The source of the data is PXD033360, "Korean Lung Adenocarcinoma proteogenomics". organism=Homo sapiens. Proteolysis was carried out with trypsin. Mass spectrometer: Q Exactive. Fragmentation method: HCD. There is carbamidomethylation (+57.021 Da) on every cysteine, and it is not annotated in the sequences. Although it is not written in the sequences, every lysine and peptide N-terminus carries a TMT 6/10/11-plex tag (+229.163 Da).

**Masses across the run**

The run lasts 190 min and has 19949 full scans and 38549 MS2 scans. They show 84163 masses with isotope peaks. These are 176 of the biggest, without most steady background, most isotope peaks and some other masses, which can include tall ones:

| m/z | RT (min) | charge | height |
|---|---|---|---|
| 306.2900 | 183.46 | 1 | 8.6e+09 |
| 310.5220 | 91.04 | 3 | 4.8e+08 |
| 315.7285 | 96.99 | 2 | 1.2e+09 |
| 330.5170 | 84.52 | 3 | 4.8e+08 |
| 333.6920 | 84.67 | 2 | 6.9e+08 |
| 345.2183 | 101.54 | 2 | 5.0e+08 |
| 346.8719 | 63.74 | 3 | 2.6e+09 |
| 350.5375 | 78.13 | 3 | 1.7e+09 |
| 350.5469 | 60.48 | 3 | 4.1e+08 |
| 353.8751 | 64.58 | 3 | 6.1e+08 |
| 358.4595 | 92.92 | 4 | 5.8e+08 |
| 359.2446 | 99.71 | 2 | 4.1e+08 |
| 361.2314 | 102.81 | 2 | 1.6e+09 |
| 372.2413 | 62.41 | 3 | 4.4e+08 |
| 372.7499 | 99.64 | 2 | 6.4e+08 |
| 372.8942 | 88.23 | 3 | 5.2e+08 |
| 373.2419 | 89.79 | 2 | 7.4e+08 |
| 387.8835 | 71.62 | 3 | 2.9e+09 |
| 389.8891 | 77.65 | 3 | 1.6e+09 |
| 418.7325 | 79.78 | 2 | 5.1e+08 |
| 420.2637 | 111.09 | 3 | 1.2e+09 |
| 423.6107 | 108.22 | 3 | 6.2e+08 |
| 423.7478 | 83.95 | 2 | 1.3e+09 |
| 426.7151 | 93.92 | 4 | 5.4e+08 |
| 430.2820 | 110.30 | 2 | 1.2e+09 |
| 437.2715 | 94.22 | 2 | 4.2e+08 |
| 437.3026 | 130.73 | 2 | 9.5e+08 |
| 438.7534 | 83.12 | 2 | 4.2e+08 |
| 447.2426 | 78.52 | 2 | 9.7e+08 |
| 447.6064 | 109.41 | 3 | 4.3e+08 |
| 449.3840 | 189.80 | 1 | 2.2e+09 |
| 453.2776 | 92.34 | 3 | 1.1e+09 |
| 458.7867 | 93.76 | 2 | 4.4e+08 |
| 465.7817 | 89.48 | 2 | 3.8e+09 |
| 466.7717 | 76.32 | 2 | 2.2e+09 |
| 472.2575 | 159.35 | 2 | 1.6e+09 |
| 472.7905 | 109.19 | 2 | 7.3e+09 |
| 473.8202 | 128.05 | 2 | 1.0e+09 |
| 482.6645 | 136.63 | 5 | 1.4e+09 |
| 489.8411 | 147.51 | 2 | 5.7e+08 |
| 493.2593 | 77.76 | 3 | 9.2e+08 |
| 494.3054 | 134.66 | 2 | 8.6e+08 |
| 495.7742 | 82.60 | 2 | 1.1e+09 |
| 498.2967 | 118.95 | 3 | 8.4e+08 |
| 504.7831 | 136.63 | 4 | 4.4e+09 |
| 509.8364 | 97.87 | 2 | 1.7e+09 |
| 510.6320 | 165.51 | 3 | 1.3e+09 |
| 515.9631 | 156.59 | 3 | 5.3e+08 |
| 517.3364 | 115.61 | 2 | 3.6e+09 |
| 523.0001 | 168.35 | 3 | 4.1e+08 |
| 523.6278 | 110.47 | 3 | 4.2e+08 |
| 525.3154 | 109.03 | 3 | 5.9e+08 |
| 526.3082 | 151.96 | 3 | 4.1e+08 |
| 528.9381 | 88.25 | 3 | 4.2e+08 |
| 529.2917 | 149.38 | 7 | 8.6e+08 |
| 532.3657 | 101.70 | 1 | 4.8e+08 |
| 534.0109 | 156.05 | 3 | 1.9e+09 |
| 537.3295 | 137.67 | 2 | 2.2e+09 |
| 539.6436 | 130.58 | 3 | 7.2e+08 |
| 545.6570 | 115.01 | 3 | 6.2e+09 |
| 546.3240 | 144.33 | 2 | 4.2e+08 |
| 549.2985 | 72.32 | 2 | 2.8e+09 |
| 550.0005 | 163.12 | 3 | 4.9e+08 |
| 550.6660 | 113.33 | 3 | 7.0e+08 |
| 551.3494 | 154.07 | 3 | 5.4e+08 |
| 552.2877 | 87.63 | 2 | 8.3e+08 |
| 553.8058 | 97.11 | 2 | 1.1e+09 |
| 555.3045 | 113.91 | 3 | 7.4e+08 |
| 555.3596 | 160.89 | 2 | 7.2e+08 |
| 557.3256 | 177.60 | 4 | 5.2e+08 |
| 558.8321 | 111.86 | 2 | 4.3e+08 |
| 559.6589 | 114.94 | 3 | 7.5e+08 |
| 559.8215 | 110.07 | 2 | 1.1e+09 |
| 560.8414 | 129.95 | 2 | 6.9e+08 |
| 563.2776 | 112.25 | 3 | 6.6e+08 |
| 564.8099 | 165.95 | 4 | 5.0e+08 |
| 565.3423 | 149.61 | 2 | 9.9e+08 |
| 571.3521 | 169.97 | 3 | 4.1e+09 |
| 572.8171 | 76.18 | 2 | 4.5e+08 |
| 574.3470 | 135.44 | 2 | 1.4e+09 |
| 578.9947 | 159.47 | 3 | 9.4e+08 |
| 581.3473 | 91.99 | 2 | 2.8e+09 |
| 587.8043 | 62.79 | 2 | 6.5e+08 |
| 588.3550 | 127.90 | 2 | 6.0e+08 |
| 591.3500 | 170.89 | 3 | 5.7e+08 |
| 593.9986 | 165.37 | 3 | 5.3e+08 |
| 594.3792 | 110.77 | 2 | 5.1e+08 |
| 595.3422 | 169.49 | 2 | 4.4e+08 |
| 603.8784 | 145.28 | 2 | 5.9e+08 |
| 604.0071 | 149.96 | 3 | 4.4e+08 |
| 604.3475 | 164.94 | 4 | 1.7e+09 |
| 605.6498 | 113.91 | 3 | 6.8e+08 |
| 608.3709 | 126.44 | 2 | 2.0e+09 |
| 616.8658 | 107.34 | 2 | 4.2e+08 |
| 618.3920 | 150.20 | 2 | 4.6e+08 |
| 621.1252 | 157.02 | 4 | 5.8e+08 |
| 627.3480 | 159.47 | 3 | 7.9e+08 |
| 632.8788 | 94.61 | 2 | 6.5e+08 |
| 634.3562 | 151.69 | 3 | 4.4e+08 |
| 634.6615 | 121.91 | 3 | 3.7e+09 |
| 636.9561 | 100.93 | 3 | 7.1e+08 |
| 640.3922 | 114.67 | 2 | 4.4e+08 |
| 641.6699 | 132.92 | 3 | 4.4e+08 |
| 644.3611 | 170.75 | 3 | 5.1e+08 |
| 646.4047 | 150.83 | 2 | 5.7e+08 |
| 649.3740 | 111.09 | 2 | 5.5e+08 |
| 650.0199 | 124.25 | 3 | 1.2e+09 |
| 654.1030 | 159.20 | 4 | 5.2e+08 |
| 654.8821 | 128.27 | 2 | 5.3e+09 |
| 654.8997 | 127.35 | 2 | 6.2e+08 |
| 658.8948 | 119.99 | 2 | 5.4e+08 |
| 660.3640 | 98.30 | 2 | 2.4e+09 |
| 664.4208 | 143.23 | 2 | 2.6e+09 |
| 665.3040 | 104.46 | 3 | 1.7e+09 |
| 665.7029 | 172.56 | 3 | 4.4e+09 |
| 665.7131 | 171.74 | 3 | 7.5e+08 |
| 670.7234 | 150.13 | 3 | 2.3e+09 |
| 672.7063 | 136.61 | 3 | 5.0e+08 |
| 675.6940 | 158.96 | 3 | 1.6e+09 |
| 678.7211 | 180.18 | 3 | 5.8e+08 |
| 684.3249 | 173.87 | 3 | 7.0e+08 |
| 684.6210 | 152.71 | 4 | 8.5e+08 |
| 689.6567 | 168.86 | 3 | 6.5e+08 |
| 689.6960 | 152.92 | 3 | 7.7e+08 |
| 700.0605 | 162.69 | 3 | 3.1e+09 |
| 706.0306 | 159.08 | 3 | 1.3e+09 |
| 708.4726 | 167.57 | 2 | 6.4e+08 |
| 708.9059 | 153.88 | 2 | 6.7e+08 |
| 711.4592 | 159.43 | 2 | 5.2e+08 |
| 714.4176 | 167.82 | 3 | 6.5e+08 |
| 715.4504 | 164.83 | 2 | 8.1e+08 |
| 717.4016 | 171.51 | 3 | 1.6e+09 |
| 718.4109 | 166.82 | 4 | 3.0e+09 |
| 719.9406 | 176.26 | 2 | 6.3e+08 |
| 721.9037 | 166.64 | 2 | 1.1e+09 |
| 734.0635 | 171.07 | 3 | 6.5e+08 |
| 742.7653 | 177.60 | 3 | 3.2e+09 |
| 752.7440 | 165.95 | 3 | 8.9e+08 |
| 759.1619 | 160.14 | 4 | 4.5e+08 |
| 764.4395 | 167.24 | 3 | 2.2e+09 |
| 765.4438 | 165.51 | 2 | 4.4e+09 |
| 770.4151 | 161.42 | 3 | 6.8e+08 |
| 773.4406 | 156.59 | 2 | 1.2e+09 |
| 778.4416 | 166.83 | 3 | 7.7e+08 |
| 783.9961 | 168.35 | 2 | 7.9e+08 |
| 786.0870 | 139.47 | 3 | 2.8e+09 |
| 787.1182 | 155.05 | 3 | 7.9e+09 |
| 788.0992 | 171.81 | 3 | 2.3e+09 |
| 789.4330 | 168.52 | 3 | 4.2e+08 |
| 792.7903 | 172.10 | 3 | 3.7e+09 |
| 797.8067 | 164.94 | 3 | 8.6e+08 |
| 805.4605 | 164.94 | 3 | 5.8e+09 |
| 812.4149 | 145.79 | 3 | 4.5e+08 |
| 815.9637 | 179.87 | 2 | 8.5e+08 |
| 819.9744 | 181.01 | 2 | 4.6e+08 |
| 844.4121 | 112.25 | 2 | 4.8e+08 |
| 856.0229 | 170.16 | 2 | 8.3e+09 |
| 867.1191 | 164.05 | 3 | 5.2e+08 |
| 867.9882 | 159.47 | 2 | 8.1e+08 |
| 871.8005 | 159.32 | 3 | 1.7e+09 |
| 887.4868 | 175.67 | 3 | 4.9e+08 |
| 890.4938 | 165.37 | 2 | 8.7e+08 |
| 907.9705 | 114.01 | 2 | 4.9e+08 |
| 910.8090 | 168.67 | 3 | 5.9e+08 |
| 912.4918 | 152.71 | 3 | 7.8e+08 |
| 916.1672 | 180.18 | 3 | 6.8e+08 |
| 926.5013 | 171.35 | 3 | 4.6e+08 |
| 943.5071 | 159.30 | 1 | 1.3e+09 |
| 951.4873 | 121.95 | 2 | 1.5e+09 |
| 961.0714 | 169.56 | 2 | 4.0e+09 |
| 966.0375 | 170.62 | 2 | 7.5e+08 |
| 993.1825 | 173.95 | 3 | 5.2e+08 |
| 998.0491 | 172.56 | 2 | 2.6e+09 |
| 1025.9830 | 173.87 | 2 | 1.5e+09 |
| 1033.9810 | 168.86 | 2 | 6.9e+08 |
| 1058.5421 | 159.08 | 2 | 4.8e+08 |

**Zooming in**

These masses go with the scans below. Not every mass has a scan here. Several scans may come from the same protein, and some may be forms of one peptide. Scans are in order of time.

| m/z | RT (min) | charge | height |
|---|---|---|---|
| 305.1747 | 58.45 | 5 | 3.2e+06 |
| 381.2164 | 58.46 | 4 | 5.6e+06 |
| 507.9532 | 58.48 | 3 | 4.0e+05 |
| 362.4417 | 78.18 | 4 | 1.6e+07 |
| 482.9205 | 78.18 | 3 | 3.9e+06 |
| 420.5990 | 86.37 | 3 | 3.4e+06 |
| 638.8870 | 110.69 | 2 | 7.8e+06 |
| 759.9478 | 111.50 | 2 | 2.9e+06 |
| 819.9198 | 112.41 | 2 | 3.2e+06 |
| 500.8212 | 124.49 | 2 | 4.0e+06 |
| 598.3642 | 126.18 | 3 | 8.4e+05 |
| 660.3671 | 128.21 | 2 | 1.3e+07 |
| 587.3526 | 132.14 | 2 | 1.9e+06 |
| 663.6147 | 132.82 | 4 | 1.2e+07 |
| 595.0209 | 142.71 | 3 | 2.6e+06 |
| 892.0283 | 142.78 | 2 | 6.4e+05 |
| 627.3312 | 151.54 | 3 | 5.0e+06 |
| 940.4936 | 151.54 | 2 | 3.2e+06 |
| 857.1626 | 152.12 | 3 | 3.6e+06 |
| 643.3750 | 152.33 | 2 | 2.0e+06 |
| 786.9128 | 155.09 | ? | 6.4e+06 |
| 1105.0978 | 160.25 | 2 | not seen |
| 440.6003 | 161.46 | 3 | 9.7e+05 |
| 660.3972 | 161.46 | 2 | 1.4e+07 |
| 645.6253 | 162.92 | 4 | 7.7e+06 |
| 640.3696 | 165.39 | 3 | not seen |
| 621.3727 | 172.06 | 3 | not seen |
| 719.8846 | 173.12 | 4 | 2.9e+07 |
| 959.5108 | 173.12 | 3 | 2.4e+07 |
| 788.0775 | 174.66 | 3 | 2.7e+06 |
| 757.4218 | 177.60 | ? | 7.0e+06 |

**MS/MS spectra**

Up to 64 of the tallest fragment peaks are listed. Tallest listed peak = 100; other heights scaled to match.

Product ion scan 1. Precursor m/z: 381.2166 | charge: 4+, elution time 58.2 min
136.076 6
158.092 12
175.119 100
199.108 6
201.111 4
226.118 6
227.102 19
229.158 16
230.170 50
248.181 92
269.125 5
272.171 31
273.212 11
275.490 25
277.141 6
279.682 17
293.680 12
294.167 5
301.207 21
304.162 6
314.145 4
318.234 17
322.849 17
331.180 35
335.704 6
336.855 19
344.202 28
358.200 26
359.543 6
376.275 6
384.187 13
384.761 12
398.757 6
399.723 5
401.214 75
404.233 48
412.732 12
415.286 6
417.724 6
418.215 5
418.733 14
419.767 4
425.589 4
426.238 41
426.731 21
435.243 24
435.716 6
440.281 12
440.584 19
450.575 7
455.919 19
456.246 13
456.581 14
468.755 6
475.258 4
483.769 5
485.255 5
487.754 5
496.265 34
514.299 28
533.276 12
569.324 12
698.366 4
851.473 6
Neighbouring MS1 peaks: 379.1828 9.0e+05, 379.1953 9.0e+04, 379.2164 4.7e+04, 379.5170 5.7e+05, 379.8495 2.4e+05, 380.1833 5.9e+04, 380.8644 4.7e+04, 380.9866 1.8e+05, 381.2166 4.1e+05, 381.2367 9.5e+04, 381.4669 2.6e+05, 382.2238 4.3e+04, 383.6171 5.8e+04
Marked peaks: 158.092 (y1-NH3) | 175.119 (y1) | 199.108 (int(PE-CO)) | 201.111 (y3 2+) | 227.102 (int(PE)) | 229.158 (b2 2+) | 230.170 (whole tag) | 273.212 (a1) | 293.680 (b3 2+) | 294.167 (int(HR)) | 301.207 (b1) | 304.162 (y2) | 335.704 (y5 2+) | 336.855 (b6 3+) | 358.200 (b4 2+) | 384.187 (y3-NH3) | 401.214 (y3) | 404.233 (y6 2+) | 417.724 (b5-H2O 2+) | 418.215 (b5-NH3 2+) | 426.731 (b5 2+) | 440.281 (b2-NH3) | 468.755 (y7 2+) | 496.265 (b6-NH3 2+) | 514.299 (y4) | 533.276 (y8 2+) | 569.324 (b3-NH3) | 698.366 (b4-NH3)
Candidate sequences: {"AREEHRIPER": 0.99}

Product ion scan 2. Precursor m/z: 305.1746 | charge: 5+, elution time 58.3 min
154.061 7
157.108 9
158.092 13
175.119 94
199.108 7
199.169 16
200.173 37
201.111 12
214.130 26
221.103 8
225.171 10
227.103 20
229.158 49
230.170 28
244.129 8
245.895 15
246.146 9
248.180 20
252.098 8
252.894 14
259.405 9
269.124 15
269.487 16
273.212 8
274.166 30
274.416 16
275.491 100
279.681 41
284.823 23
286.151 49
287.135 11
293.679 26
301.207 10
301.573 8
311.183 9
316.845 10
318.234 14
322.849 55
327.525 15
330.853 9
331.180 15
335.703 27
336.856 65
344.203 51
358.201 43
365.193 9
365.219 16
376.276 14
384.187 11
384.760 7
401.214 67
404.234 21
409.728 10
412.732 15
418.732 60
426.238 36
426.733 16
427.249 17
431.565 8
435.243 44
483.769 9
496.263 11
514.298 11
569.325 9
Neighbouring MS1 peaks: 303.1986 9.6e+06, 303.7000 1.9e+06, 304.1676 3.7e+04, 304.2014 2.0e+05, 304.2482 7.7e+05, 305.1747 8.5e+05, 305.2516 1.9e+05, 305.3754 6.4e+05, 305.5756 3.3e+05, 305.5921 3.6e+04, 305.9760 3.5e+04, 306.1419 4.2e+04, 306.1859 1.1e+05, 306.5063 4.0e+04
Same neutral mass as scan 1, in a different charge state and at about the same time. The peaks in common include scan 1's b5 2+, b6 3+, y1, y3, y3 2+, y4, y5 2+ and y6 2+.
Marked peaks: 157.108 (y1-H2O) | 158.092 (y1-NH3) | 175.119 (y1) | 201.111 (y3 2+) | 229.158 (b2 2+) | 230.170 (whole tag) | 273.212 (a1) | 284.823 (b5 3+) | 286.151 (y2-H2O) | 287.135 (y2-NH3) | 293.679 (b3 2+) | 301.207 (b1) | 301.573 (precursor-H2O 5+) | 335.703 (y5 2+) | 336.856 (b6 3+) | 358.201 (b4 2+) | 384.187 (y3-NH3) | 401.214 (y3) | 404.234 (y6 2+) | 426.733 (b5 2+) | 496.263 (b6-NH3 2+) | 514.298 (y4) | 569.325 (b3-NH3)
Candidate sequences: {"AREEHRIPER": 0.99}

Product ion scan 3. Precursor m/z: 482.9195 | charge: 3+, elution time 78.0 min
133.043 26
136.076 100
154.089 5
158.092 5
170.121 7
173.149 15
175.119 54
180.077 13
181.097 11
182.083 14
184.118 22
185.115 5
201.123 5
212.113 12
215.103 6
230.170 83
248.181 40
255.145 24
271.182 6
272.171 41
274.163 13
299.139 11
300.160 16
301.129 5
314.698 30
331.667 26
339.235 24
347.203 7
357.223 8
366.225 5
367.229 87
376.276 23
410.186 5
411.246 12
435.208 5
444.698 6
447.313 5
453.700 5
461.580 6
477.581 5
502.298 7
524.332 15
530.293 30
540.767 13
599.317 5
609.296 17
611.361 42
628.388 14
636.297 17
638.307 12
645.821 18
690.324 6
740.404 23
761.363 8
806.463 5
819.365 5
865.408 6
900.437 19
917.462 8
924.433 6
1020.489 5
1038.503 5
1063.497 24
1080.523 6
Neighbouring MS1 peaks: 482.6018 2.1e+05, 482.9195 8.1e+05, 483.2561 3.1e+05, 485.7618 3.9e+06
Marked peaks: 133.043 (immonium C(cam)) | 136.076 (immonium Y) | 158.092 (y1-NH3) | 175.119 (y1) | 184.118 (b1 2+) | 201.123 (int(SL)) | 230.170 (whole tag) | 255.145 (y2-NH3) | 271.182 (y4 2+) | 272.171 (y2) | 314.698 (y5 2+) | 339.235 (a1) | 357.223 (int(SLR)) | 367.229 (b1) | 410.186 (b4 2+) | 411.246 (y3-NH3) | 444.698 (b5-H2O 2+) | 453.700 (b5 2+) | 502.298 (a2) | 524.332 (y4-NH3) | 530.293 (b2) | 540.767 (y8 2+) | 611.361 (y5-NH3) | 628.388 (y5) | 690.324 (b3) | 740.404 (y6-NH3) | 819.365 (b4) | 900.437 (y7-NH3) | 917.462 (y7) | 1063.497 (y8-NH3) | 1080.523 (y8)
Candidate sequences: {"HYCESLRPR": 0.99}

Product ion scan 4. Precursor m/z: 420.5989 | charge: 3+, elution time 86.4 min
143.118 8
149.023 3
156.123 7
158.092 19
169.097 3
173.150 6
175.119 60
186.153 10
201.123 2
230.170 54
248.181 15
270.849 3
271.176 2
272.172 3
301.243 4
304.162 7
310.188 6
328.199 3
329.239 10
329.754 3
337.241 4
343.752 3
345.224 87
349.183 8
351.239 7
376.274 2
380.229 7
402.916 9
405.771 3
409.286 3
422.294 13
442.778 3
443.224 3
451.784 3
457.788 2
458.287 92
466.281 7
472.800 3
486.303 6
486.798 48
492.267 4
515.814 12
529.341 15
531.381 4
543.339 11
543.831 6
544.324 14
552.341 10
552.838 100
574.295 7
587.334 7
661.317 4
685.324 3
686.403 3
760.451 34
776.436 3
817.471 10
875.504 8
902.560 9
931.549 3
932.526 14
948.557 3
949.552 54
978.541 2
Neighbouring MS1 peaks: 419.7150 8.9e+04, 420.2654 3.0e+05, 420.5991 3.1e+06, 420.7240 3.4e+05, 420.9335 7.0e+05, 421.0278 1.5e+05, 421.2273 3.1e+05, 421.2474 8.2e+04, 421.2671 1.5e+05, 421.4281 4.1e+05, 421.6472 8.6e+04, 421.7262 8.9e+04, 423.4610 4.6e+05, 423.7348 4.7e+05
Marked peaks: 158.092 (y1-NH3) | 175.119 (y1) | 230.170 (whole tag) | 271.176 (y2-NH3) | 301.243 (a1) | 328.199 (y3-NH3) | 329.239 (b1) | 343.752 (b2 2+) | 345.224 (y3) | 443.224 (y4-NH3) | 458.287 (b5 2+) | 466.281 (y7 2+) | 486.798 (b6 2+) | 543.339 (b7 2+) | 574.295 (y6) | 587.334 (int(KGGD)) | 931.549 (y7)
Candidate sequences: {"VKGGDGIR": 0.98}

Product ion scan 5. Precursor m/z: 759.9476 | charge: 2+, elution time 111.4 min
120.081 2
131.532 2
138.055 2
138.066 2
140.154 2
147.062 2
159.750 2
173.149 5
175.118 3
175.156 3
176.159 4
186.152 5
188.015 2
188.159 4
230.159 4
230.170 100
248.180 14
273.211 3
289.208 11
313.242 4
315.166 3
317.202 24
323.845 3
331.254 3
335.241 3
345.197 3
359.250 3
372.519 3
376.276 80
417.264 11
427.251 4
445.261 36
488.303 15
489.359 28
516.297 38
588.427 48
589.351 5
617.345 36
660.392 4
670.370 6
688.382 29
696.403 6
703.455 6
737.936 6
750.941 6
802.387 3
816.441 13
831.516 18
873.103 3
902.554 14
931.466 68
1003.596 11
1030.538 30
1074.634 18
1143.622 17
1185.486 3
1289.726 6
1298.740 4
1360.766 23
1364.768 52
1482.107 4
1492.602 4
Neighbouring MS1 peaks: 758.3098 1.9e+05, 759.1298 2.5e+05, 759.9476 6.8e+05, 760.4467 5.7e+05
Marked peaks: 230.170 (whole tag) | 289.208 (a1) | 315.166 (int(ATAA)) | 317.202 (b1) | 359.250 (y1-NH3) | 376.276 (y1) | 417.264 (a2) | 427.251 (b2-H2O) | 445.261 (b2) | 488.303 (a3) | 489.359 (y2) | 516.297 (b3) | 588.427 (y3) | 589.351 (a4) | 617.345 (b4) | 670.370 (b5-H2O) | 688.382 (b5) | 703.455 (y4) | 750.941 (precursor-H2O 2+) | 816.441 (b7) | 831.516 (y6) | 902.554 (y7) | 931.466 (b8) | 1003.596 (y8) | 1030.538 (b9) | 1074.634 (y9) | 1143.622 (b10)
Candidate sequences: {"SQATAAGDVIK": 0.99}

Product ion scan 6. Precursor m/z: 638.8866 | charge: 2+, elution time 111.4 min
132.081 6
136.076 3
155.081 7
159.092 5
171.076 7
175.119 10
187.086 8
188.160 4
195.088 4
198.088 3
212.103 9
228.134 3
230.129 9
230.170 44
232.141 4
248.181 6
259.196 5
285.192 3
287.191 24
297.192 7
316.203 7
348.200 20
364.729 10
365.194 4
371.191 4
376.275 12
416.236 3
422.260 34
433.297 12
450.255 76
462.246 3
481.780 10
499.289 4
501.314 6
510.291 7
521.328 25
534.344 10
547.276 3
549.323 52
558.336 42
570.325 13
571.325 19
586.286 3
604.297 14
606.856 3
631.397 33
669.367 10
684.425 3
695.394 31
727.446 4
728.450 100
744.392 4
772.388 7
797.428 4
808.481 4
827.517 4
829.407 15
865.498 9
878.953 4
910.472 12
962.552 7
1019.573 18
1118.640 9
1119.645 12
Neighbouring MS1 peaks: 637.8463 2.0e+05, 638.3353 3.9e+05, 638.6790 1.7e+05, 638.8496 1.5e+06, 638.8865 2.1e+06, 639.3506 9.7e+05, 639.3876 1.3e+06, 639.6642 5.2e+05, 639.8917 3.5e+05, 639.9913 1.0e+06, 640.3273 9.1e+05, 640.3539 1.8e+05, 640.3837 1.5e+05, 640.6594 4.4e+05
Marked peaks: 136.076 (immonium Y) | 230.170 (whole tag) | 259.196 (a1) | 287.191 (b1) | 316.203 (y4 2+) | 364.729 (y5 2+) | 376.275 (y1) | 422.260 (a2) | 433.297 (y2) | 450.255 (b2) | 521.328 (a3) | 534.344 (y3) | 549.323 (b3) | 631.397 (y4) | 728.450 (y5) | 827.517 (y6)
Candidate sequences: {"GYVPPTGK": 0.99}

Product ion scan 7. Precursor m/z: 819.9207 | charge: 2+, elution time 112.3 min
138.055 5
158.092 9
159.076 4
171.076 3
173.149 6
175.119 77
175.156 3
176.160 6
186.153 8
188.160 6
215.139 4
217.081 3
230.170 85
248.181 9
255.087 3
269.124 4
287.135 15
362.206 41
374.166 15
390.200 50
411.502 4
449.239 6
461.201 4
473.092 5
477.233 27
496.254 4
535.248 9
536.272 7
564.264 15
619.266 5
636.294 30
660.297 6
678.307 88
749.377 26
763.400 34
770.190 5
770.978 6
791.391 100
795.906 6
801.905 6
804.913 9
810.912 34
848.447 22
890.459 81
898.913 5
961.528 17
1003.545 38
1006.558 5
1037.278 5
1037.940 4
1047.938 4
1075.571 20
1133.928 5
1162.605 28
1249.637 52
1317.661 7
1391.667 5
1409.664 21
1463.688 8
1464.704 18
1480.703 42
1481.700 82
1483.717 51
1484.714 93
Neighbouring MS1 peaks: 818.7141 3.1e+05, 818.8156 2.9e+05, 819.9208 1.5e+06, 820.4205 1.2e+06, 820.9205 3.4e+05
Marked peaks: 158.092 (y1-NH3) | 159.076 (int(TG)) | 175.119 (y1) | 215.139 (int(LT)) | 217.081 (int(SE)) | 230.170 (whole tag) | 287.135 (y2-NH3) | 362.206 (a1) | 374.166 (y3-NH3) | 390.200 (b1) | 449.239 (a2) | 461.201 (y4-NH3) | 477.233 (b2) | 535.248 (y5) | 536.272 (a3) | 564.264 (b3) | 619.266 (y6-NH3) | 636.294 (y6) | 660.297 (b4-H2O) | 678.307 (b4) | 749.377 (y7) | 763.400 (a5) | 791.391 (b5) | 810.912 (precursor-H2O 2+) | 848.447 (y8) | 890.459 (b6) | 961.528 (y9) | 1003.545 (b7) | 1075.571 (y10) | 1162.605 (y11) | 1249.637 (y12) | 1317.661 (b11-H2O)
Candidate sequences: {"CSSNLVLTGSSER": 0.99}

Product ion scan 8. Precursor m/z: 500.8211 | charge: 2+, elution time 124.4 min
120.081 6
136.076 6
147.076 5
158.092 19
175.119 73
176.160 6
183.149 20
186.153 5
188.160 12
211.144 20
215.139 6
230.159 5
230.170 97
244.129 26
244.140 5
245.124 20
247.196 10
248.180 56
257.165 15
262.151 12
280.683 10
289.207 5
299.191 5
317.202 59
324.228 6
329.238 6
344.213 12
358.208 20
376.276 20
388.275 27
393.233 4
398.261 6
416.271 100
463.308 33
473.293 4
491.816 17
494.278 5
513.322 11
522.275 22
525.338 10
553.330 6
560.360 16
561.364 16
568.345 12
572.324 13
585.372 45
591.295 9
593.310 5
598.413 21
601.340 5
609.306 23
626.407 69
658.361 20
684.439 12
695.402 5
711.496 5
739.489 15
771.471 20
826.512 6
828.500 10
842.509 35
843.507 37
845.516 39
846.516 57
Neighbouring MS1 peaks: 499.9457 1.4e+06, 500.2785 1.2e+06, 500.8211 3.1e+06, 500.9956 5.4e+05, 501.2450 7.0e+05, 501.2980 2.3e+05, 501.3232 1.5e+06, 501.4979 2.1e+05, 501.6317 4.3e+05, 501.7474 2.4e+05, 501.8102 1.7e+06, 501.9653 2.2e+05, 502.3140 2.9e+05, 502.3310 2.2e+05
Marked peaks: 158.092 (y1-NH3) | 175.119 (y1) | 183.149 (int(PI-CO)) | 211.144 (int(PI)) | 230.170 (whole tag) | 244.140 (y2-H2O) | 245.124 (y2-NH3) | 262.151 (y2) | 289.207 (a1) | 317.202 (b1) | 324.228 (int(PIL)) | 358.208 (y3-NH3) | 388.275 (a2) | 398.261 (b2-H2O) | 416.271 (b2) | 491.816 (precursor-H2O 2+) | 513.322 (b3) | 568.345 (y5-NH3) | 585.372 (y5) | 598.413 (a4) | 626.407 (b4) | 684.439 (y6) | 711.496 (a5) | 739.489 (b5)
Candidate sequences: {"SVPILSR": 0.99}

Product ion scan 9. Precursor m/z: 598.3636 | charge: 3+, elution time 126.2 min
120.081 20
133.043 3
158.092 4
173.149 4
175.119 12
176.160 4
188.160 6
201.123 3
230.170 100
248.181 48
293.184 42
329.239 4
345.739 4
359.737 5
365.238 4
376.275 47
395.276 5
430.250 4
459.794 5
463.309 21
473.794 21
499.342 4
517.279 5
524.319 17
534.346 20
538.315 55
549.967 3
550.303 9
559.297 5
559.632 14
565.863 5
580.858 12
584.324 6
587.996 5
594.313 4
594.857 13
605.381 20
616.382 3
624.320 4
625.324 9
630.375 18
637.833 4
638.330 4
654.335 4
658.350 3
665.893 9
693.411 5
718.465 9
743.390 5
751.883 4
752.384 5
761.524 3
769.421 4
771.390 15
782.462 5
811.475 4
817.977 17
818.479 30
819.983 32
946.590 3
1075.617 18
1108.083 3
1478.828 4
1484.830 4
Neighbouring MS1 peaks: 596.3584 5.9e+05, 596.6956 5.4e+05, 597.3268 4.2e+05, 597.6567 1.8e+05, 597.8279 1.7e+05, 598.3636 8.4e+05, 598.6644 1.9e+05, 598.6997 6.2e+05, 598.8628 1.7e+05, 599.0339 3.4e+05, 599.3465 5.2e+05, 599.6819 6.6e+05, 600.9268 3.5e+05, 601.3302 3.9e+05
Marked peaks: 230.170 (whole tag) | 359.737 (b2 2+) | 376.275 (y1) | 463.309 (y2) | 473.794 (b4 2+) | 534.346 (y3) | 538.315 (b5 2+) | 594.857 (b6 2+) | 605.381 (y4) | 630.375 (b7 2+) | 665.893 (b8 2+) | 718.465 (b2) | 1075.617 (b5)
Candidate sequences: {"MKVEEIAASK": 0.99}

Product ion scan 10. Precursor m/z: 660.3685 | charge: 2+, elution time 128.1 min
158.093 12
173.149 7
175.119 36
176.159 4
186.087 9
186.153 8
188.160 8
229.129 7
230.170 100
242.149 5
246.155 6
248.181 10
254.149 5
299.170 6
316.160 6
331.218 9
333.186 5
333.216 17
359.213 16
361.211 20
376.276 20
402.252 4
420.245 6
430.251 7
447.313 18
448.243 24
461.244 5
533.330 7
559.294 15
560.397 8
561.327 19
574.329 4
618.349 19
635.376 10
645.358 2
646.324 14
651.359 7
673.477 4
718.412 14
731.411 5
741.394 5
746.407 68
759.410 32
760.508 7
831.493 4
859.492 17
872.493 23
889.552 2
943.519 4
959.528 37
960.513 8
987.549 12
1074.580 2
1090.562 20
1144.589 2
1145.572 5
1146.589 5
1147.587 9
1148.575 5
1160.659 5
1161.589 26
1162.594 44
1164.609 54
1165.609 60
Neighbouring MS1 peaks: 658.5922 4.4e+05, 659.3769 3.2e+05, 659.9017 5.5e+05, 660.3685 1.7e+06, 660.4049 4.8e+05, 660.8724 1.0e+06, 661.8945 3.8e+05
Marked peaks: 158.093 (y1-NH3) | 175.119 (y1) | 186.087 (int(GQ)) | 229.129 (y2-NH3) | 230.170 (whole tag) | 242.149 (int(QL)) | 246.155 (y2) | 299.170 (int(LGQ)) | 316.160 (y3-NH3) | 333.186 (y3) | 333.216 (a1) | 361.211 (b1) | 420.245 (a2) | 448.243 (b2) | 461.244 (y4) | 533.330 (a3) | 561.327 (b3) | 574.329 (y5) | 618.349 (b4) | 651.359 (precursor-H2O 2+) | 718.412 (a5) | 741.394 (y7-H2O) | 746.407 (b5) | 759.410 (y7) | 831.493 (a6) | 859.492 (b6) | 872.493 (y8) | 959.528 (y9) | 987.549 (b7) | 1074.580 (b8)
Candidate sequences: {"MSLGQLQSAR": 0.99}

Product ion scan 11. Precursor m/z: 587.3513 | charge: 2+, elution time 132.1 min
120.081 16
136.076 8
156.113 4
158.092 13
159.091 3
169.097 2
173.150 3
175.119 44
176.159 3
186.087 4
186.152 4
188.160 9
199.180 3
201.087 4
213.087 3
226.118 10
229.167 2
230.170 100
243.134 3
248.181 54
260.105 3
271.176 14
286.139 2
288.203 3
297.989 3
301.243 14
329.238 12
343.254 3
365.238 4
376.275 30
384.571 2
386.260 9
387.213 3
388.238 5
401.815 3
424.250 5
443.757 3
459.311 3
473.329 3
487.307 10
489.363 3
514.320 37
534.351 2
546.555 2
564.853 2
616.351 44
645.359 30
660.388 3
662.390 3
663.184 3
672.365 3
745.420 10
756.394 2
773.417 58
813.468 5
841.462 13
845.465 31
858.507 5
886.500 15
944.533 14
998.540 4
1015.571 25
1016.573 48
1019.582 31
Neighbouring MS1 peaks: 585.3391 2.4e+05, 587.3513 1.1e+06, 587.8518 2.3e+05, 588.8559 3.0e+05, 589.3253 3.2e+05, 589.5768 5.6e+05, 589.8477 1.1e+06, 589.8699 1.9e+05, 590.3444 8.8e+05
Marked peaks: 158.092 (y1-NH3) | 175.119 (y1) | 230.170 (whole tag) | 271.176 (y2-NH3) | 288.203 (y2) | 301.243 (a1) | 329.238 (b1) | 386.260 (b2) | 514.320 (b3) | 645.359 (b4) | 660.388 (y5) | 745.420 (a5) | 756.394 (b5-NH3) | 773.417 (b5) | 845.465 (y7) | 858.507 (a6) | 886.500 (b6)
Candidate sequences: {"VGQMQILR": 0.99}

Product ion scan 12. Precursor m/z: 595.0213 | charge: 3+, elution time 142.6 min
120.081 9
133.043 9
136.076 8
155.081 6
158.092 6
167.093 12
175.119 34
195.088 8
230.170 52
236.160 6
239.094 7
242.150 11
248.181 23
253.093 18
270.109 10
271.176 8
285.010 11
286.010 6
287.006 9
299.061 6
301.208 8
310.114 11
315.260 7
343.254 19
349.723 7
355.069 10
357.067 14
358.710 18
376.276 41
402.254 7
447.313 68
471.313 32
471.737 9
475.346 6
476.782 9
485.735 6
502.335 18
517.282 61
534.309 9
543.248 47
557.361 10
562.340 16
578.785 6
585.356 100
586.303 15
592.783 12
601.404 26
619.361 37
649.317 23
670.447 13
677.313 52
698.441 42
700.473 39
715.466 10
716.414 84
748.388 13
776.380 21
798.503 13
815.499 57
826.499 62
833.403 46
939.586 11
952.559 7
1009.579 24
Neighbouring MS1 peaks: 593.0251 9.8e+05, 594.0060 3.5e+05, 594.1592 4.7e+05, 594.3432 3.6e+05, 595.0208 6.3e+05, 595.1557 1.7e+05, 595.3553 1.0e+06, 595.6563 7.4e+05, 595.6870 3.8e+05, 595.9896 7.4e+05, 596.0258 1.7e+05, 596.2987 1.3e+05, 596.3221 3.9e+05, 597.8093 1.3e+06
Marked peaks: 230.170 (whole tag) | 270.109 (int(PGN[Deamidated])) | 315.260 (a1) | 343.254 (b1) | 358.710 (y5 2+) | 376.276 (y1) | 447.313 (y2) | 471.313 (b2) | 557.361 (a3) | 562.340 (y3) | 585.356 (b3) | 619.361 (y4) | 670.447 (a4) | 698.441 (b4) | 716.414 (y5) | 798.503 (a5) | 826.499 (b5) | 939.586 (b6)
Candidate sequences: {"LQNLQLQPGN[Deamidated]AK": 0.99}

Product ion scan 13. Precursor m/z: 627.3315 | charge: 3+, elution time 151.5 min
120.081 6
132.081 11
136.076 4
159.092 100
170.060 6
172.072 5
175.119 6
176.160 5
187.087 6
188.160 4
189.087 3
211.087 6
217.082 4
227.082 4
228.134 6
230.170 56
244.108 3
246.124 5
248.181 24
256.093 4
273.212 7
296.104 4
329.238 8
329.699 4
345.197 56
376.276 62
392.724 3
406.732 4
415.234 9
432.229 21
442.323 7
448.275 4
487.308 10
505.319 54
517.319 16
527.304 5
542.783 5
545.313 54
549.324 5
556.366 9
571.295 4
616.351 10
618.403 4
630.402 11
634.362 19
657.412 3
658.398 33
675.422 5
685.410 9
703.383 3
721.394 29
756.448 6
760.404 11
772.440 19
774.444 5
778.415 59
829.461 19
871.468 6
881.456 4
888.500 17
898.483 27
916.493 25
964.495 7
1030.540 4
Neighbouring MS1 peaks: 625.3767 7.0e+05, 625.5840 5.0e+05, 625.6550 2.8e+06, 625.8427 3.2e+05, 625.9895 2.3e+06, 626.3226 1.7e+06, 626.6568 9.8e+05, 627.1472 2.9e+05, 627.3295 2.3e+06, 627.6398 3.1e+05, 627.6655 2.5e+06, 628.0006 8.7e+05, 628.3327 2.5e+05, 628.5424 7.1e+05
Marked peaks: 159.092 (immonium W) | 172.072 (int(NG)) | 189.087 (int(SE-CO)) | 217.082 (int(SE)) | 228.134 (int(LN)) | 230.170 (whole tag) | 244.108 (int(WG)) | 345.197 (b1) | 376.276 (y1) | 432.229 (b2) | 487.308 (y2-H2O) | 505.319 (y2) | 517.319 (a3) | 527.304 (b3-H2O) | 545.313 (b3) | 616.351 (y3-H2O) | 630.402 (a4) | 634.362 (y3) | 658.398 (b4) | 703.383 (y4-H2O) | 721.394 (y4) | 760.404 (y5-H2O) | 772.440 (b5) | 778.415 (y5) | 829.461 (b6) | 888.500 (a7) | 898.483 (b7-H2O) | 916.493 (b7) | 964.495 (y6)
Candidate sequences: {"N[Deamidated]SLLNGSWGSEEK": 0.99}

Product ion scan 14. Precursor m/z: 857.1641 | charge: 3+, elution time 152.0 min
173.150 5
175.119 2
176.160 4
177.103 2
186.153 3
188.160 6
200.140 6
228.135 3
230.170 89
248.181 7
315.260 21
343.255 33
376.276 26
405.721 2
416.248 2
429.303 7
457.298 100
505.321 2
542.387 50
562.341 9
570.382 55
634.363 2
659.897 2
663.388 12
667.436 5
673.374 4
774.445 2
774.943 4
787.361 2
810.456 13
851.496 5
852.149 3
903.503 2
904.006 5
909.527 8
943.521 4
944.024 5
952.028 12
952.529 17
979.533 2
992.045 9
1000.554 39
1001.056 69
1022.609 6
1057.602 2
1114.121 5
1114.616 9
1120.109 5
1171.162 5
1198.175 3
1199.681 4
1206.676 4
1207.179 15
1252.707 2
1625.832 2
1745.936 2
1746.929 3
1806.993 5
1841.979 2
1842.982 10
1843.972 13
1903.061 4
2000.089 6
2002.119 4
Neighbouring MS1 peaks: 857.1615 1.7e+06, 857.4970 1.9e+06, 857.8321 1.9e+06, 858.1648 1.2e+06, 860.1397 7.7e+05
Marked peaks: 200.140 (int(NI-CO)) | 228.135 (int(NI)) | 230.170 (whole tag) | 315.260 (a1) | 343.255 (b1) | 376.276 (y1) | 429.303 (a2) | 457.298 (b2) | 505.321 (y2) | 542.387 (a3) | 562.341 (y3) | 570.382 (b3) | 663.388 (y4) | 667.436 (b4) | 774.445 (b12 2+) | 810.456 (y5) | 851.496 (precursor-NH3 3+) | 903.503 (y14 2+) | 909.527 (y6) | 943.521 (y15-NH3 2+) | 944.024 (y15-NH3 2+ iso1) | 952.028 (y15 2+) | 952.529 (y15 2+ iso1) | 992.045 (y16-NH3 2+) | 1000.554 (y16 2+) | 1001.056 (y16 2+ iso1) | 1022.609 (y7) | 1114.121 (y18 2+) | 1114.616 (y18 2+ iso1) | 1252.707 (y9) | 1903.061 (y15) | 2000.089 (y16)
Candidate sequences: {"INIPPPSVNRTEIVFTGEK": 0.99}

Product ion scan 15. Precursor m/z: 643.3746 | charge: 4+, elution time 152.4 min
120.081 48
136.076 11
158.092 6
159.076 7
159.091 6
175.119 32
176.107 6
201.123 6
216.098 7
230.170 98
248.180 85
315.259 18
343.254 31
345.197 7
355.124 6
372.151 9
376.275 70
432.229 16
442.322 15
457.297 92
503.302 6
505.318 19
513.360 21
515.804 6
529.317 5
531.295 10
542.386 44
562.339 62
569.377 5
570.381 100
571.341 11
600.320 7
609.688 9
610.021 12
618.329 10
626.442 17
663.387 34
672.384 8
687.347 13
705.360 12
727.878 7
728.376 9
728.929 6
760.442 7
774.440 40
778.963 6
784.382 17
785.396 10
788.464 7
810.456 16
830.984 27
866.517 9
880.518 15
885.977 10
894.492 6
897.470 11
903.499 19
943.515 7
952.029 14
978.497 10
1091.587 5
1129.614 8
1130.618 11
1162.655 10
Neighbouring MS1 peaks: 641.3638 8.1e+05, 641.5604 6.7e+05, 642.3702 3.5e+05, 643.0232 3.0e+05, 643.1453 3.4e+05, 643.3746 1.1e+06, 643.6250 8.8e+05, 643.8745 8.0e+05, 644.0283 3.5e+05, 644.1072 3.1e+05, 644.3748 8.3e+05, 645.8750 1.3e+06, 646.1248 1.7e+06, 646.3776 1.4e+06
Marked peaks: 120.081 (immonium F) | 159.076 (int(TG)) | 230.170 (whole tag) | 315.259 (a1) | 343.254 (b1) | 376.275 (y1) | 457.297 (b2) | 505.318 (y2) | 542.386 (a3) | 562.339 (y3) | 570.381 (b3) | 663.387 (y4) | 774.440 (b12 2+) | 810.456 (y5) | 830.984 (b13 2+) | 880.518 (b14 2+) | 894.492 (y14-H2O 2+) | 903.499 (y14 2+) | 943.515 (y15-NH3 2+) | 952.029 (y15 2+)
Candidate sequences: {"INIPPPSVNRTEIVFTGEK picked at isotope +1": 0.99}

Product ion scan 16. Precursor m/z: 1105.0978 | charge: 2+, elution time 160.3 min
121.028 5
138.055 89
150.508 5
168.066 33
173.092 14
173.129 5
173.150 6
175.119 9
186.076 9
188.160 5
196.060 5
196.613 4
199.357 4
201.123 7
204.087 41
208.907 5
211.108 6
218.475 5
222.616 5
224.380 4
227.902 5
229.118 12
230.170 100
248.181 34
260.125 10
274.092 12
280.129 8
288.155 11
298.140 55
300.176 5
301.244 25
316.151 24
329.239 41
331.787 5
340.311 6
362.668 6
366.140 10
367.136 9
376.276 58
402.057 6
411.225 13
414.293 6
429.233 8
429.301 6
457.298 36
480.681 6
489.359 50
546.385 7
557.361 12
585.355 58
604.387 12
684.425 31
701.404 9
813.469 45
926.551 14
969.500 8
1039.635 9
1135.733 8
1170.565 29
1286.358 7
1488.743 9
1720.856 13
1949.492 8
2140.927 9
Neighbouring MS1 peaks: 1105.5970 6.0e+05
Marked peaks: 230.170 (whole tag) | 301.244 (a1) | 329.239 (b1) | 376.276 (y1) | 429.301 (a2) | 457.298 (b2) | 489.359 (y2) | 557.361 (a3) | 585.355 (b3) | 604.387 (y3) | 684.425 (b4) | 701.404 (y4-NH3) | 813.469 (b5) | 926.551 (b6) | 1039.635 (b7) | 1170.565 (y7) | 1720.856 (b12)
Candidate sequences: {"VQQVELICEYNDLK": 0.99}

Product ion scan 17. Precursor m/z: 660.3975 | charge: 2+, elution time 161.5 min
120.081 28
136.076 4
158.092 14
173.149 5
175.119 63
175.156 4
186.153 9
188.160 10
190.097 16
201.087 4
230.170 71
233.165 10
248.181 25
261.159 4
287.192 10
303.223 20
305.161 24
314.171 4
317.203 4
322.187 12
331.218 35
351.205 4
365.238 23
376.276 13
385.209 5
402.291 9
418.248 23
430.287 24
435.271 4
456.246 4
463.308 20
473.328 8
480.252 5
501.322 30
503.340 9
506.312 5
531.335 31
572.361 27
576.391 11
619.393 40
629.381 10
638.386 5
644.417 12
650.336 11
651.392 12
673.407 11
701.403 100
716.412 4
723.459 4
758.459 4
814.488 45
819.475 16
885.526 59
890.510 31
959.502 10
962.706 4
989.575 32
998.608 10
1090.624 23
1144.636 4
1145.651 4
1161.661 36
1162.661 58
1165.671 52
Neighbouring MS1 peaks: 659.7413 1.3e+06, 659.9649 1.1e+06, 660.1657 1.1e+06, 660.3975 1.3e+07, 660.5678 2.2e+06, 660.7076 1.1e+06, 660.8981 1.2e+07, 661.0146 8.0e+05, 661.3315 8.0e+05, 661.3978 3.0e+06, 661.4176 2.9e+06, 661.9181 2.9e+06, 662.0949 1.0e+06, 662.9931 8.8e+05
Marked peaks: 120.081 (immonium F) | 158.092 (y1-NH3) | 175.119 (y1) | 201.087 (int(AE)) | 230.170 (whole tag) | 233.165 (int(IF-CO)) | 261.159 (int(IF)) | 303.223 (a1) | 305.161 (y2-NH3) | 314.171 (int(AEL)) | 322.187 (y2) | 331.218 (b1) | 385.209 (int(AAEL)) | 402.291 (a2) | 418.248 (y3-NH3) | 430.287 (b2) | 435.271 (y3) | 473.328 (a3) | 501.322 (b3) | 506.312 (y4) | 572.361 (b4) | 619.393 (y5) | 651.392 (precursor-H2O 2+) | 673.407 (a5) | 701.403 (b5) | 814.488 (b6) | 819.475 (y7) | 885.526 (b7) | 890.510 (y8) | 989.575 (y9) | 998.608 (b8)
Candidate sequences: {"TVAAELAIFR": 0.99}

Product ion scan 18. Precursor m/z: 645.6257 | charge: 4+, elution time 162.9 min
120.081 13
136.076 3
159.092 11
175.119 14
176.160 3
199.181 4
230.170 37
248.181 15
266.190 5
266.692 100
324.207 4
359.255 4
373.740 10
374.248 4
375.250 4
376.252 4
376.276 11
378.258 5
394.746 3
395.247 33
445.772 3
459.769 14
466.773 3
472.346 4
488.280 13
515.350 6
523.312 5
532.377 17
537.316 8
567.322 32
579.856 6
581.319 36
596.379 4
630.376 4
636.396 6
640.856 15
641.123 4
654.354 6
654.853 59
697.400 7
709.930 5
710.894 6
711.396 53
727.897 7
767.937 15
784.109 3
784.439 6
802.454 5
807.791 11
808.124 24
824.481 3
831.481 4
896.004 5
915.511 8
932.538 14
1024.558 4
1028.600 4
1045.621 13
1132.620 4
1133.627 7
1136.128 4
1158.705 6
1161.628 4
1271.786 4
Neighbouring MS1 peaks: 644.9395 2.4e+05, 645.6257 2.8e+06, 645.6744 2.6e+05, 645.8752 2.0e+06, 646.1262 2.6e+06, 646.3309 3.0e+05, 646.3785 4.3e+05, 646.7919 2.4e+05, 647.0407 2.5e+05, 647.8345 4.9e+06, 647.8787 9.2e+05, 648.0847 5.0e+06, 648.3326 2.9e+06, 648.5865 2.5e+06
Marked peaks: 120.081 (immonium F) | 159.092 (immonium W) | 175.119 (y1) | 230.170 (whole tag) | 266.692 (y2 2+) | 324.207 (y3 2+) | 373.740 (y4 2+) | 395.247 (b3 2+) | 459.769 (b4 2+) | 466.773 (y6 2+) | 488.280 (b5 2+) | 515.350 (y2-NH3) | 523.312 (y7 2+) | 532.377 (y2) | 579.856 (y8 2+) | 581.319 (b6 2+) | 630.376 (y3-NH3) | 636.396 (y9 2+) | 641.123 (precursor-H2O 4+) | 654.853 (b7 2+) | 709.930 (y10 2+) | 711.396 (b8 2+) | 767.937 (b9 2+) | 802.454 (b15 3+) | 824.481 (b10 2+) | 831.481 (y12 2+) | 896.004 (y13 2+) | 915.511 (y6-NH3) | 932.538 (y6) | 1024.558 (b14 2+) | 1028.600 (y7-NH3) | 1045.621 (y7) | 1158.705 (y8) | 1161.628 (b6) | 1271.786 (y9)
Candidate sequences: {"SKDEGWFLILGEVDKR": 0.99}

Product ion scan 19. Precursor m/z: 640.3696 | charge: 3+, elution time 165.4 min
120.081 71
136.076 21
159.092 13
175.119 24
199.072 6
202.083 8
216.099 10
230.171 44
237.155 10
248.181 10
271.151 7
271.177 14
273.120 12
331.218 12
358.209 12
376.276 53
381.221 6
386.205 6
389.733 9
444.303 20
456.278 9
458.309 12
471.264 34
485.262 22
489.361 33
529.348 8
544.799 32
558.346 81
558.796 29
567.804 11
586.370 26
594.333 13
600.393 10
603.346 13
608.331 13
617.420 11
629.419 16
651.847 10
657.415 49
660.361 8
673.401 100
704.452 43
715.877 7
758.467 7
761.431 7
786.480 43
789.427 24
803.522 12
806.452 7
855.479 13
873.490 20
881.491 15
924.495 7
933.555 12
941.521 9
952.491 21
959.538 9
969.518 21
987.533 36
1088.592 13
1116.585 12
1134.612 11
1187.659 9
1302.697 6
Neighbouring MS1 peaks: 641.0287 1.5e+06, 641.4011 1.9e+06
Marked peaks: 120.081 (immonium F) | 136.076 (immonium Y) | 159.092 (immonium W) | 216.099 (int(SQ)) | 230.171 (whole tag) | 237.155 (b2 2+) | 376.276 (y1) | 456.278 (b2-NH3) | 485.262 (b5 2+) | 489.361 (y2) | 558.796 (b6 2+) | 600.393 (y3-NH3) | 603.346 (b3-NH3) | 608.331 (b7 2+) | 617.420 (y3) | 651.847 (b8 2+) | 704.452 (y4) | 715.877 (b9 2+) | 789.427 (b4-NH3) | 803.522 (y5) | 806.452 (b4) | 933.555 (y6-NH3) | 941.521 (a5) | 952.491 (b5-NH3) | 969.518 (b5) | 1088.592 (a6) | 1116.585 (b6) | 1302.697 (b8)
Candidate sequences: {"SRFWYFVSQLK": 0.99}

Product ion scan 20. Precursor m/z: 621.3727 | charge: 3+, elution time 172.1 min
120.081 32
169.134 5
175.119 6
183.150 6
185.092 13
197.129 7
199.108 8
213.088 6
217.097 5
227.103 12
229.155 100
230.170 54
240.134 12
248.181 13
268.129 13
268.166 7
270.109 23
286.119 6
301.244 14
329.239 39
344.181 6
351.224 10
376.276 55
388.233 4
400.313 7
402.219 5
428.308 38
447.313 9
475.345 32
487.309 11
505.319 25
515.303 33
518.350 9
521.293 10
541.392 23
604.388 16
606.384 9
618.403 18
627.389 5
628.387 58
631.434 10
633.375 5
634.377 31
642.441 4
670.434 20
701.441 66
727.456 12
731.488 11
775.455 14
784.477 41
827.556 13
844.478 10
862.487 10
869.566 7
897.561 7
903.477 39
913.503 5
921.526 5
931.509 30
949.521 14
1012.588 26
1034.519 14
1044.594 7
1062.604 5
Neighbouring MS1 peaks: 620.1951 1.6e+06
Marked peaks: 120.081 (immonium F) | 230.170 (whole tag) | 351.224 (y4 2+) | 376.276 (y1) | 402.219 (b2) | 475.345 (y2) | 487.309 (a3) | 515.303 (b3) | 604.388 (y3) | 628.387 (b4) | 701.441 (y4) | 775.455 (b5) | 844.478 (b6-H2O) | 862.487 (b6) | 921.526 (a7) | 931.509 (b7-H2O) | 949.521 (b7) | 1044.594 (b8-H2O) | 1062.604 (b8)
Candidate sequences: {"DGIIFSSLVPEVK": 0.99}
Probable second peptide in the scan: SFGLPGDMVLLEK, charge 3, m/z 622.03; its peaks: 505.319 (y2) | 521.293 (b3) | 618.403 (y3) | 634.377 (b4) | 731.488 (y4) | 903.477 (b7) | 1034.519 (b8)

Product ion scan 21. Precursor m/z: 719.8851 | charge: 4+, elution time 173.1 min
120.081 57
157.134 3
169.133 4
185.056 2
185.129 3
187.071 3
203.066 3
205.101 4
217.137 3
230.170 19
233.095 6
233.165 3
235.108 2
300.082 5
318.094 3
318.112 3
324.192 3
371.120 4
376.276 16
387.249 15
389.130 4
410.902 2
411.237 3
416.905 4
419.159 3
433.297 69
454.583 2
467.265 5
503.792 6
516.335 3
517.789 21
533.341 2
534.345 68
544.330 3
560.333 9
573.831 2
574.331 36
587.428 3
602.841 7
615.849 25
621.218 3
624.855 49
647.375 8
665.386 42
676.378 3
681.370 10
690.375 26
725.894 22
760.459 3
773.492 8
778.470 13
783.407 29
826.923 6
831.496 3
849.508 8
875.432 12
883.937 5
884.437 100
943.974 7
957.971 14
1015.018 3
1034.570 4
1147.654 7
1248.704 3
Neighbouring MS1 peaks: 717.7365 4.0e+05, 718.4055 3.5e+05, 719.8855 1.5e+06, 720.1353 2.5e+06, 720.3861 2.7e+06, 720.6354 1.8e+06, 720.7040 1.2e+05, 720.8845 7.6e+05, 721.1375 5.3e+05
Marked peaks: 120.081 (immonium F) | 157.134 (int(LA-CO)) | 185.056 (int(DS-H2O)) | 185.129 (int(LA)) | 187.071 (int(AD)) | 203.066 (int(DS)) | 205.101 (int(TM-CO)) | 230.170 (whole tag) | 233.095 (int(TM)) | 300.082 (int(DSD-H2O)) | 318.094 (int(DSD)) | 318.112 (int(MAD)) | 324.192 (y4-H2O 2+) | 376.276 (y1) | 387.249 (b3 2+) | 389.130 (int(ADSD)) | 419.159 (int(TMAD)) | 433.297 (y2) | 467.265 (b4 2+) | 516.335 (y3-H2O) | 517.789 (b5 2+) | 534.345 (y3) | 574.331 (b6 2+) | 587.428 (b1) | 615.849 (b7-H2O 2+) | 624.855 (b7 2+) | 647.375 (y4-H2O) | 665.386 (y4) | 681.370 (b8-H2O 2+) | 690.375 (b8 2+) | 725.894 (b9 2+) | 760.459 (y5-H2O) | 773.492 (b3) | 778.470 (y5) | 783.407 (b10 2+) | 826.923 (b11 2+) | 831.496 (y6-H2O) | 849.508 (y6) | 875.432 (b12-H2O 2+) | 884.437 (b12 2+) | 957.971 (b13 2+) | 1034.570 (b5) | 1147.654 (b6) | 1248.704 (b7)
Candidate sequences: {"KADCTITMADSDFLALMTGK": 0.99}

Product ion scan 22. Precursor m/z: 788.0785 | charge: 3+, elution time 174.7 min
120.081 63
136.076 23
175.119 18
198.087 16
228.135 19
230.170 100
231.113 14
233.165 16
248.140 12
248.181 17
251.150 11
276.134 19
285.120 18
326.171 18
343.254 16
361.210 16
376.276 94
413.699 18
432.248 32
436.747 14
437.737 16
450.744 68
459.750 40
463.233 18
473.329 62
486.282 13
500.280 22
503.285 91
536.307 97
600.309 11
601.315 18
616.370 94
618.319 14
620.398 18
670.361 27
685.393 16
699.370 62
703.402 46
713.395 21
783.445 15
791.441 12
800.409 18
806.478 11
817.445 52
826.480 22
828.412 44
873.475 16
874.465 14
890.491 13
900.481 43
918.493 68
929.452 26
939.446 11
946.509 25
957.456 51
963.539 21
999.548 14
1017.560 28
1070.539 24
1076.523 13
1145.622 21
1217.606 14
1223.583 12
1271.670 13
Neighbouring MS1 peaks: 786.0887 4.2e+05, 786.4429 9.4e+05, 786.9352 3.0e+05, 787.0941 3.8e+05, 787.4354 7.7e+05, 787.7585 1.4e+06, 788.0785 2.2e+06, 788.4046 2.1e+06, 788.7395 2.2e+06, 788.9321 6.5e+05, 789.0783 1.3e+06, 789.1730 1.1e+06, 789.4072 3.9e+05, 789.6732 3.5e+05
Marked peaks: 120.081 (immonium F) | 136.076 (immonium Y) | 228.135 (int(VQ)) | 230.170 (whole tag) | 248.140 (int(QF-CO)) | 276.134 (int(QF)) | 361.210 (b1) | 376.276 (y1) | 432.248 (b2) | 503.285 (b3) | 536.307 (y2) | 616.370 (b4) | 685.393 (b5-H2O) | 699.370 (y3) | 703.402 (b5) | 817.445 (b6) | 828.412 (y4) | 900.481 (b7-H2O) | 918.493 (b7) | 939.446 (y5-H2O) | 957.456 (y5) | 999.548 (b8-H2O) | 1017.560 (b8) | 1070.539 (y6) | 1145.622 (b9) | 1217.606 (y7)
Candidate sequences: {"MAAISNTVQFLEEYCK": 0.99}

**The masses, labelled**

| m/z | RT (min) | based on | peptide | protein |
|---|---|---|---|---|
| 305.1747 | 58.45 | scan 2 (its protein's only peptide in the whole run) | AREEHRIPER | ITIH3 (rests on one peptide) |
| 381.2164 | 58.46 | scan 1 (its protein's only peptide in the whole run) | AREEHRIPER | ITIH3 (rests on one peptide) |
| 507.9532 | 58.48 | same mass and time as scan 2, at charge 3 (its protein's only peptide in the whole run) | AREEHRIPER | ITIH3 (rests on one peptide) |
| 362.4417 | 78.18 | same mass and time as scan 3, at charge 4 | HYCESLRPR | LMCD1 |
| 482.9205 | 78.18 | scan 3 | HYCESLRPR | LMCD1 |
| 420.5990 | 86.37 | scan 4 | VKGGDGIR | LMCD1 |
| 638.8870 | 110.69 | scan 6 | GYVPPTGK | LGALS4 |
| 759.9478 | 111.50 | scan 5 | SQATAAGDVIK | UQCRC2 |
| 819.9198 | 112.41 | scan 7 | CSSNLVLTGSSER | C2 |
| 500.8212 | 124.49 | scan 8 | SVPILSR | ASCC3 |
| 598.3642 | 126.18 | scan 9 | MKVEEIAASK | RPL18A |
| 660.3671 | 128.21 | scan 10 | MSLGQLQSAR | LMCD1 |
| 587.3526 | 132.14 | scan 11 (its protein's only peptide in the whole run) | VGQMQILR | WASHC5 (rests on one peptide) |
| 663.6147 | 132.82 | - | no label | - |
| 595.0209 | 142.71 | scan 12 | LQNLQLQPGN[Deamidated]AK | SCP2 |
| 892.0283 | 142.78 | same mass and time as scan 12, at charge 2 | LQNLQLQPGN[Deamidated]AK | SCP2 |
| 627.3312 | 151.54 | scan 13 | N[Deamidated]SLLNGSWGSEEK | LGALS4 |
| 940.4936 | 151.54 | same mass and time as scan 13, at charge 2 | N[Deamidated]SLLNGSWGSEEK | LGALS4 |
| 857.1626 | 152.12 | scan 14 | INIPPPSVNRTEIVFTGEK | HDLBP |
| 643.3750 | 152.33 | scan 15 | INIPPPSVNRTEIVFTGEK picked at isotope +1 | HDLBP |
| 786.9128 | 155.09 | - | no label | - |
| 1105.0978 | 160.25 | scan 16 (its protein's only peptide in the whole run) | VQQVELICEYNDLK | UBR7 (rests on one peptide) |
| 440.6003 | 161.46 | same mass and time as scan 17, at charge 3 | TVAAELAIFR | ASCC3 |
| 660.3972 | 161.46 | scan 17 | TVAAELAIFR | ASCC3 |
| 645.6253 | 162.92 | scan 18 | SKDEGWFLILGEVDKR | ASCC3 |
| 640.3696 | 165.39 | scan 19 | SRFWYFVSQLK | RPL18A |
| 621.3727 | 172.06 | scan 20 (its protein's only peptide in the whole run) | DGIIFSSLVPEVK | KIAA0408 (rests on one peptide) |
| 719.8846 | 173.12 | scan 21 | KADCTITMADSDFLALMTGK | SCP2 |
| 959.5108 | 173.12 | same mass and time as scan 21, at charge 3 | KADCTITMADSDFLALMTGK | SCP2 |
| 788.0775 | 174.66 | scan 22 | MAAISNTVQFLEEYCK | TRIM16 (or a close relative) |
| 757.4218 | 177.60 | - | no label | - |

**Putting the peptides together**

- Scans 3, 4 and 10: 3 peptides of LIM and cysteine-rich domains protein 1 (LMCD1, Q9NZU5). These scans cover residues 15-24, 85-92 and 299-307 of its 365 residues.
- Scans 6 and 13: 2 peptides of Galectin-4 (LGALS4, P56470). These scans cover residues 212-219 and 249-261 of its 323 residues.
- Scans 8, 17 and 18: 3 peptides of Activating signal cointegrator 1 complex subunit 3 (ASCC3, Q8N3C0). These scans cover residues 385-391, 1356-1365 and 2110-2125 of its 2202 residues.
- Scans 9 and 19: 2 peptides of Large ribosomal subunit protein eL20 (RPL18A, Q02543). These scans cover residues 42-52 and 127-136 of its 176 residues.
- Scans 12 and 21: 2 peptides of Sterol carrier protein 2 (SCP2, P22307). These scans cover residues 492-511 and 535-546 of its 547 residues.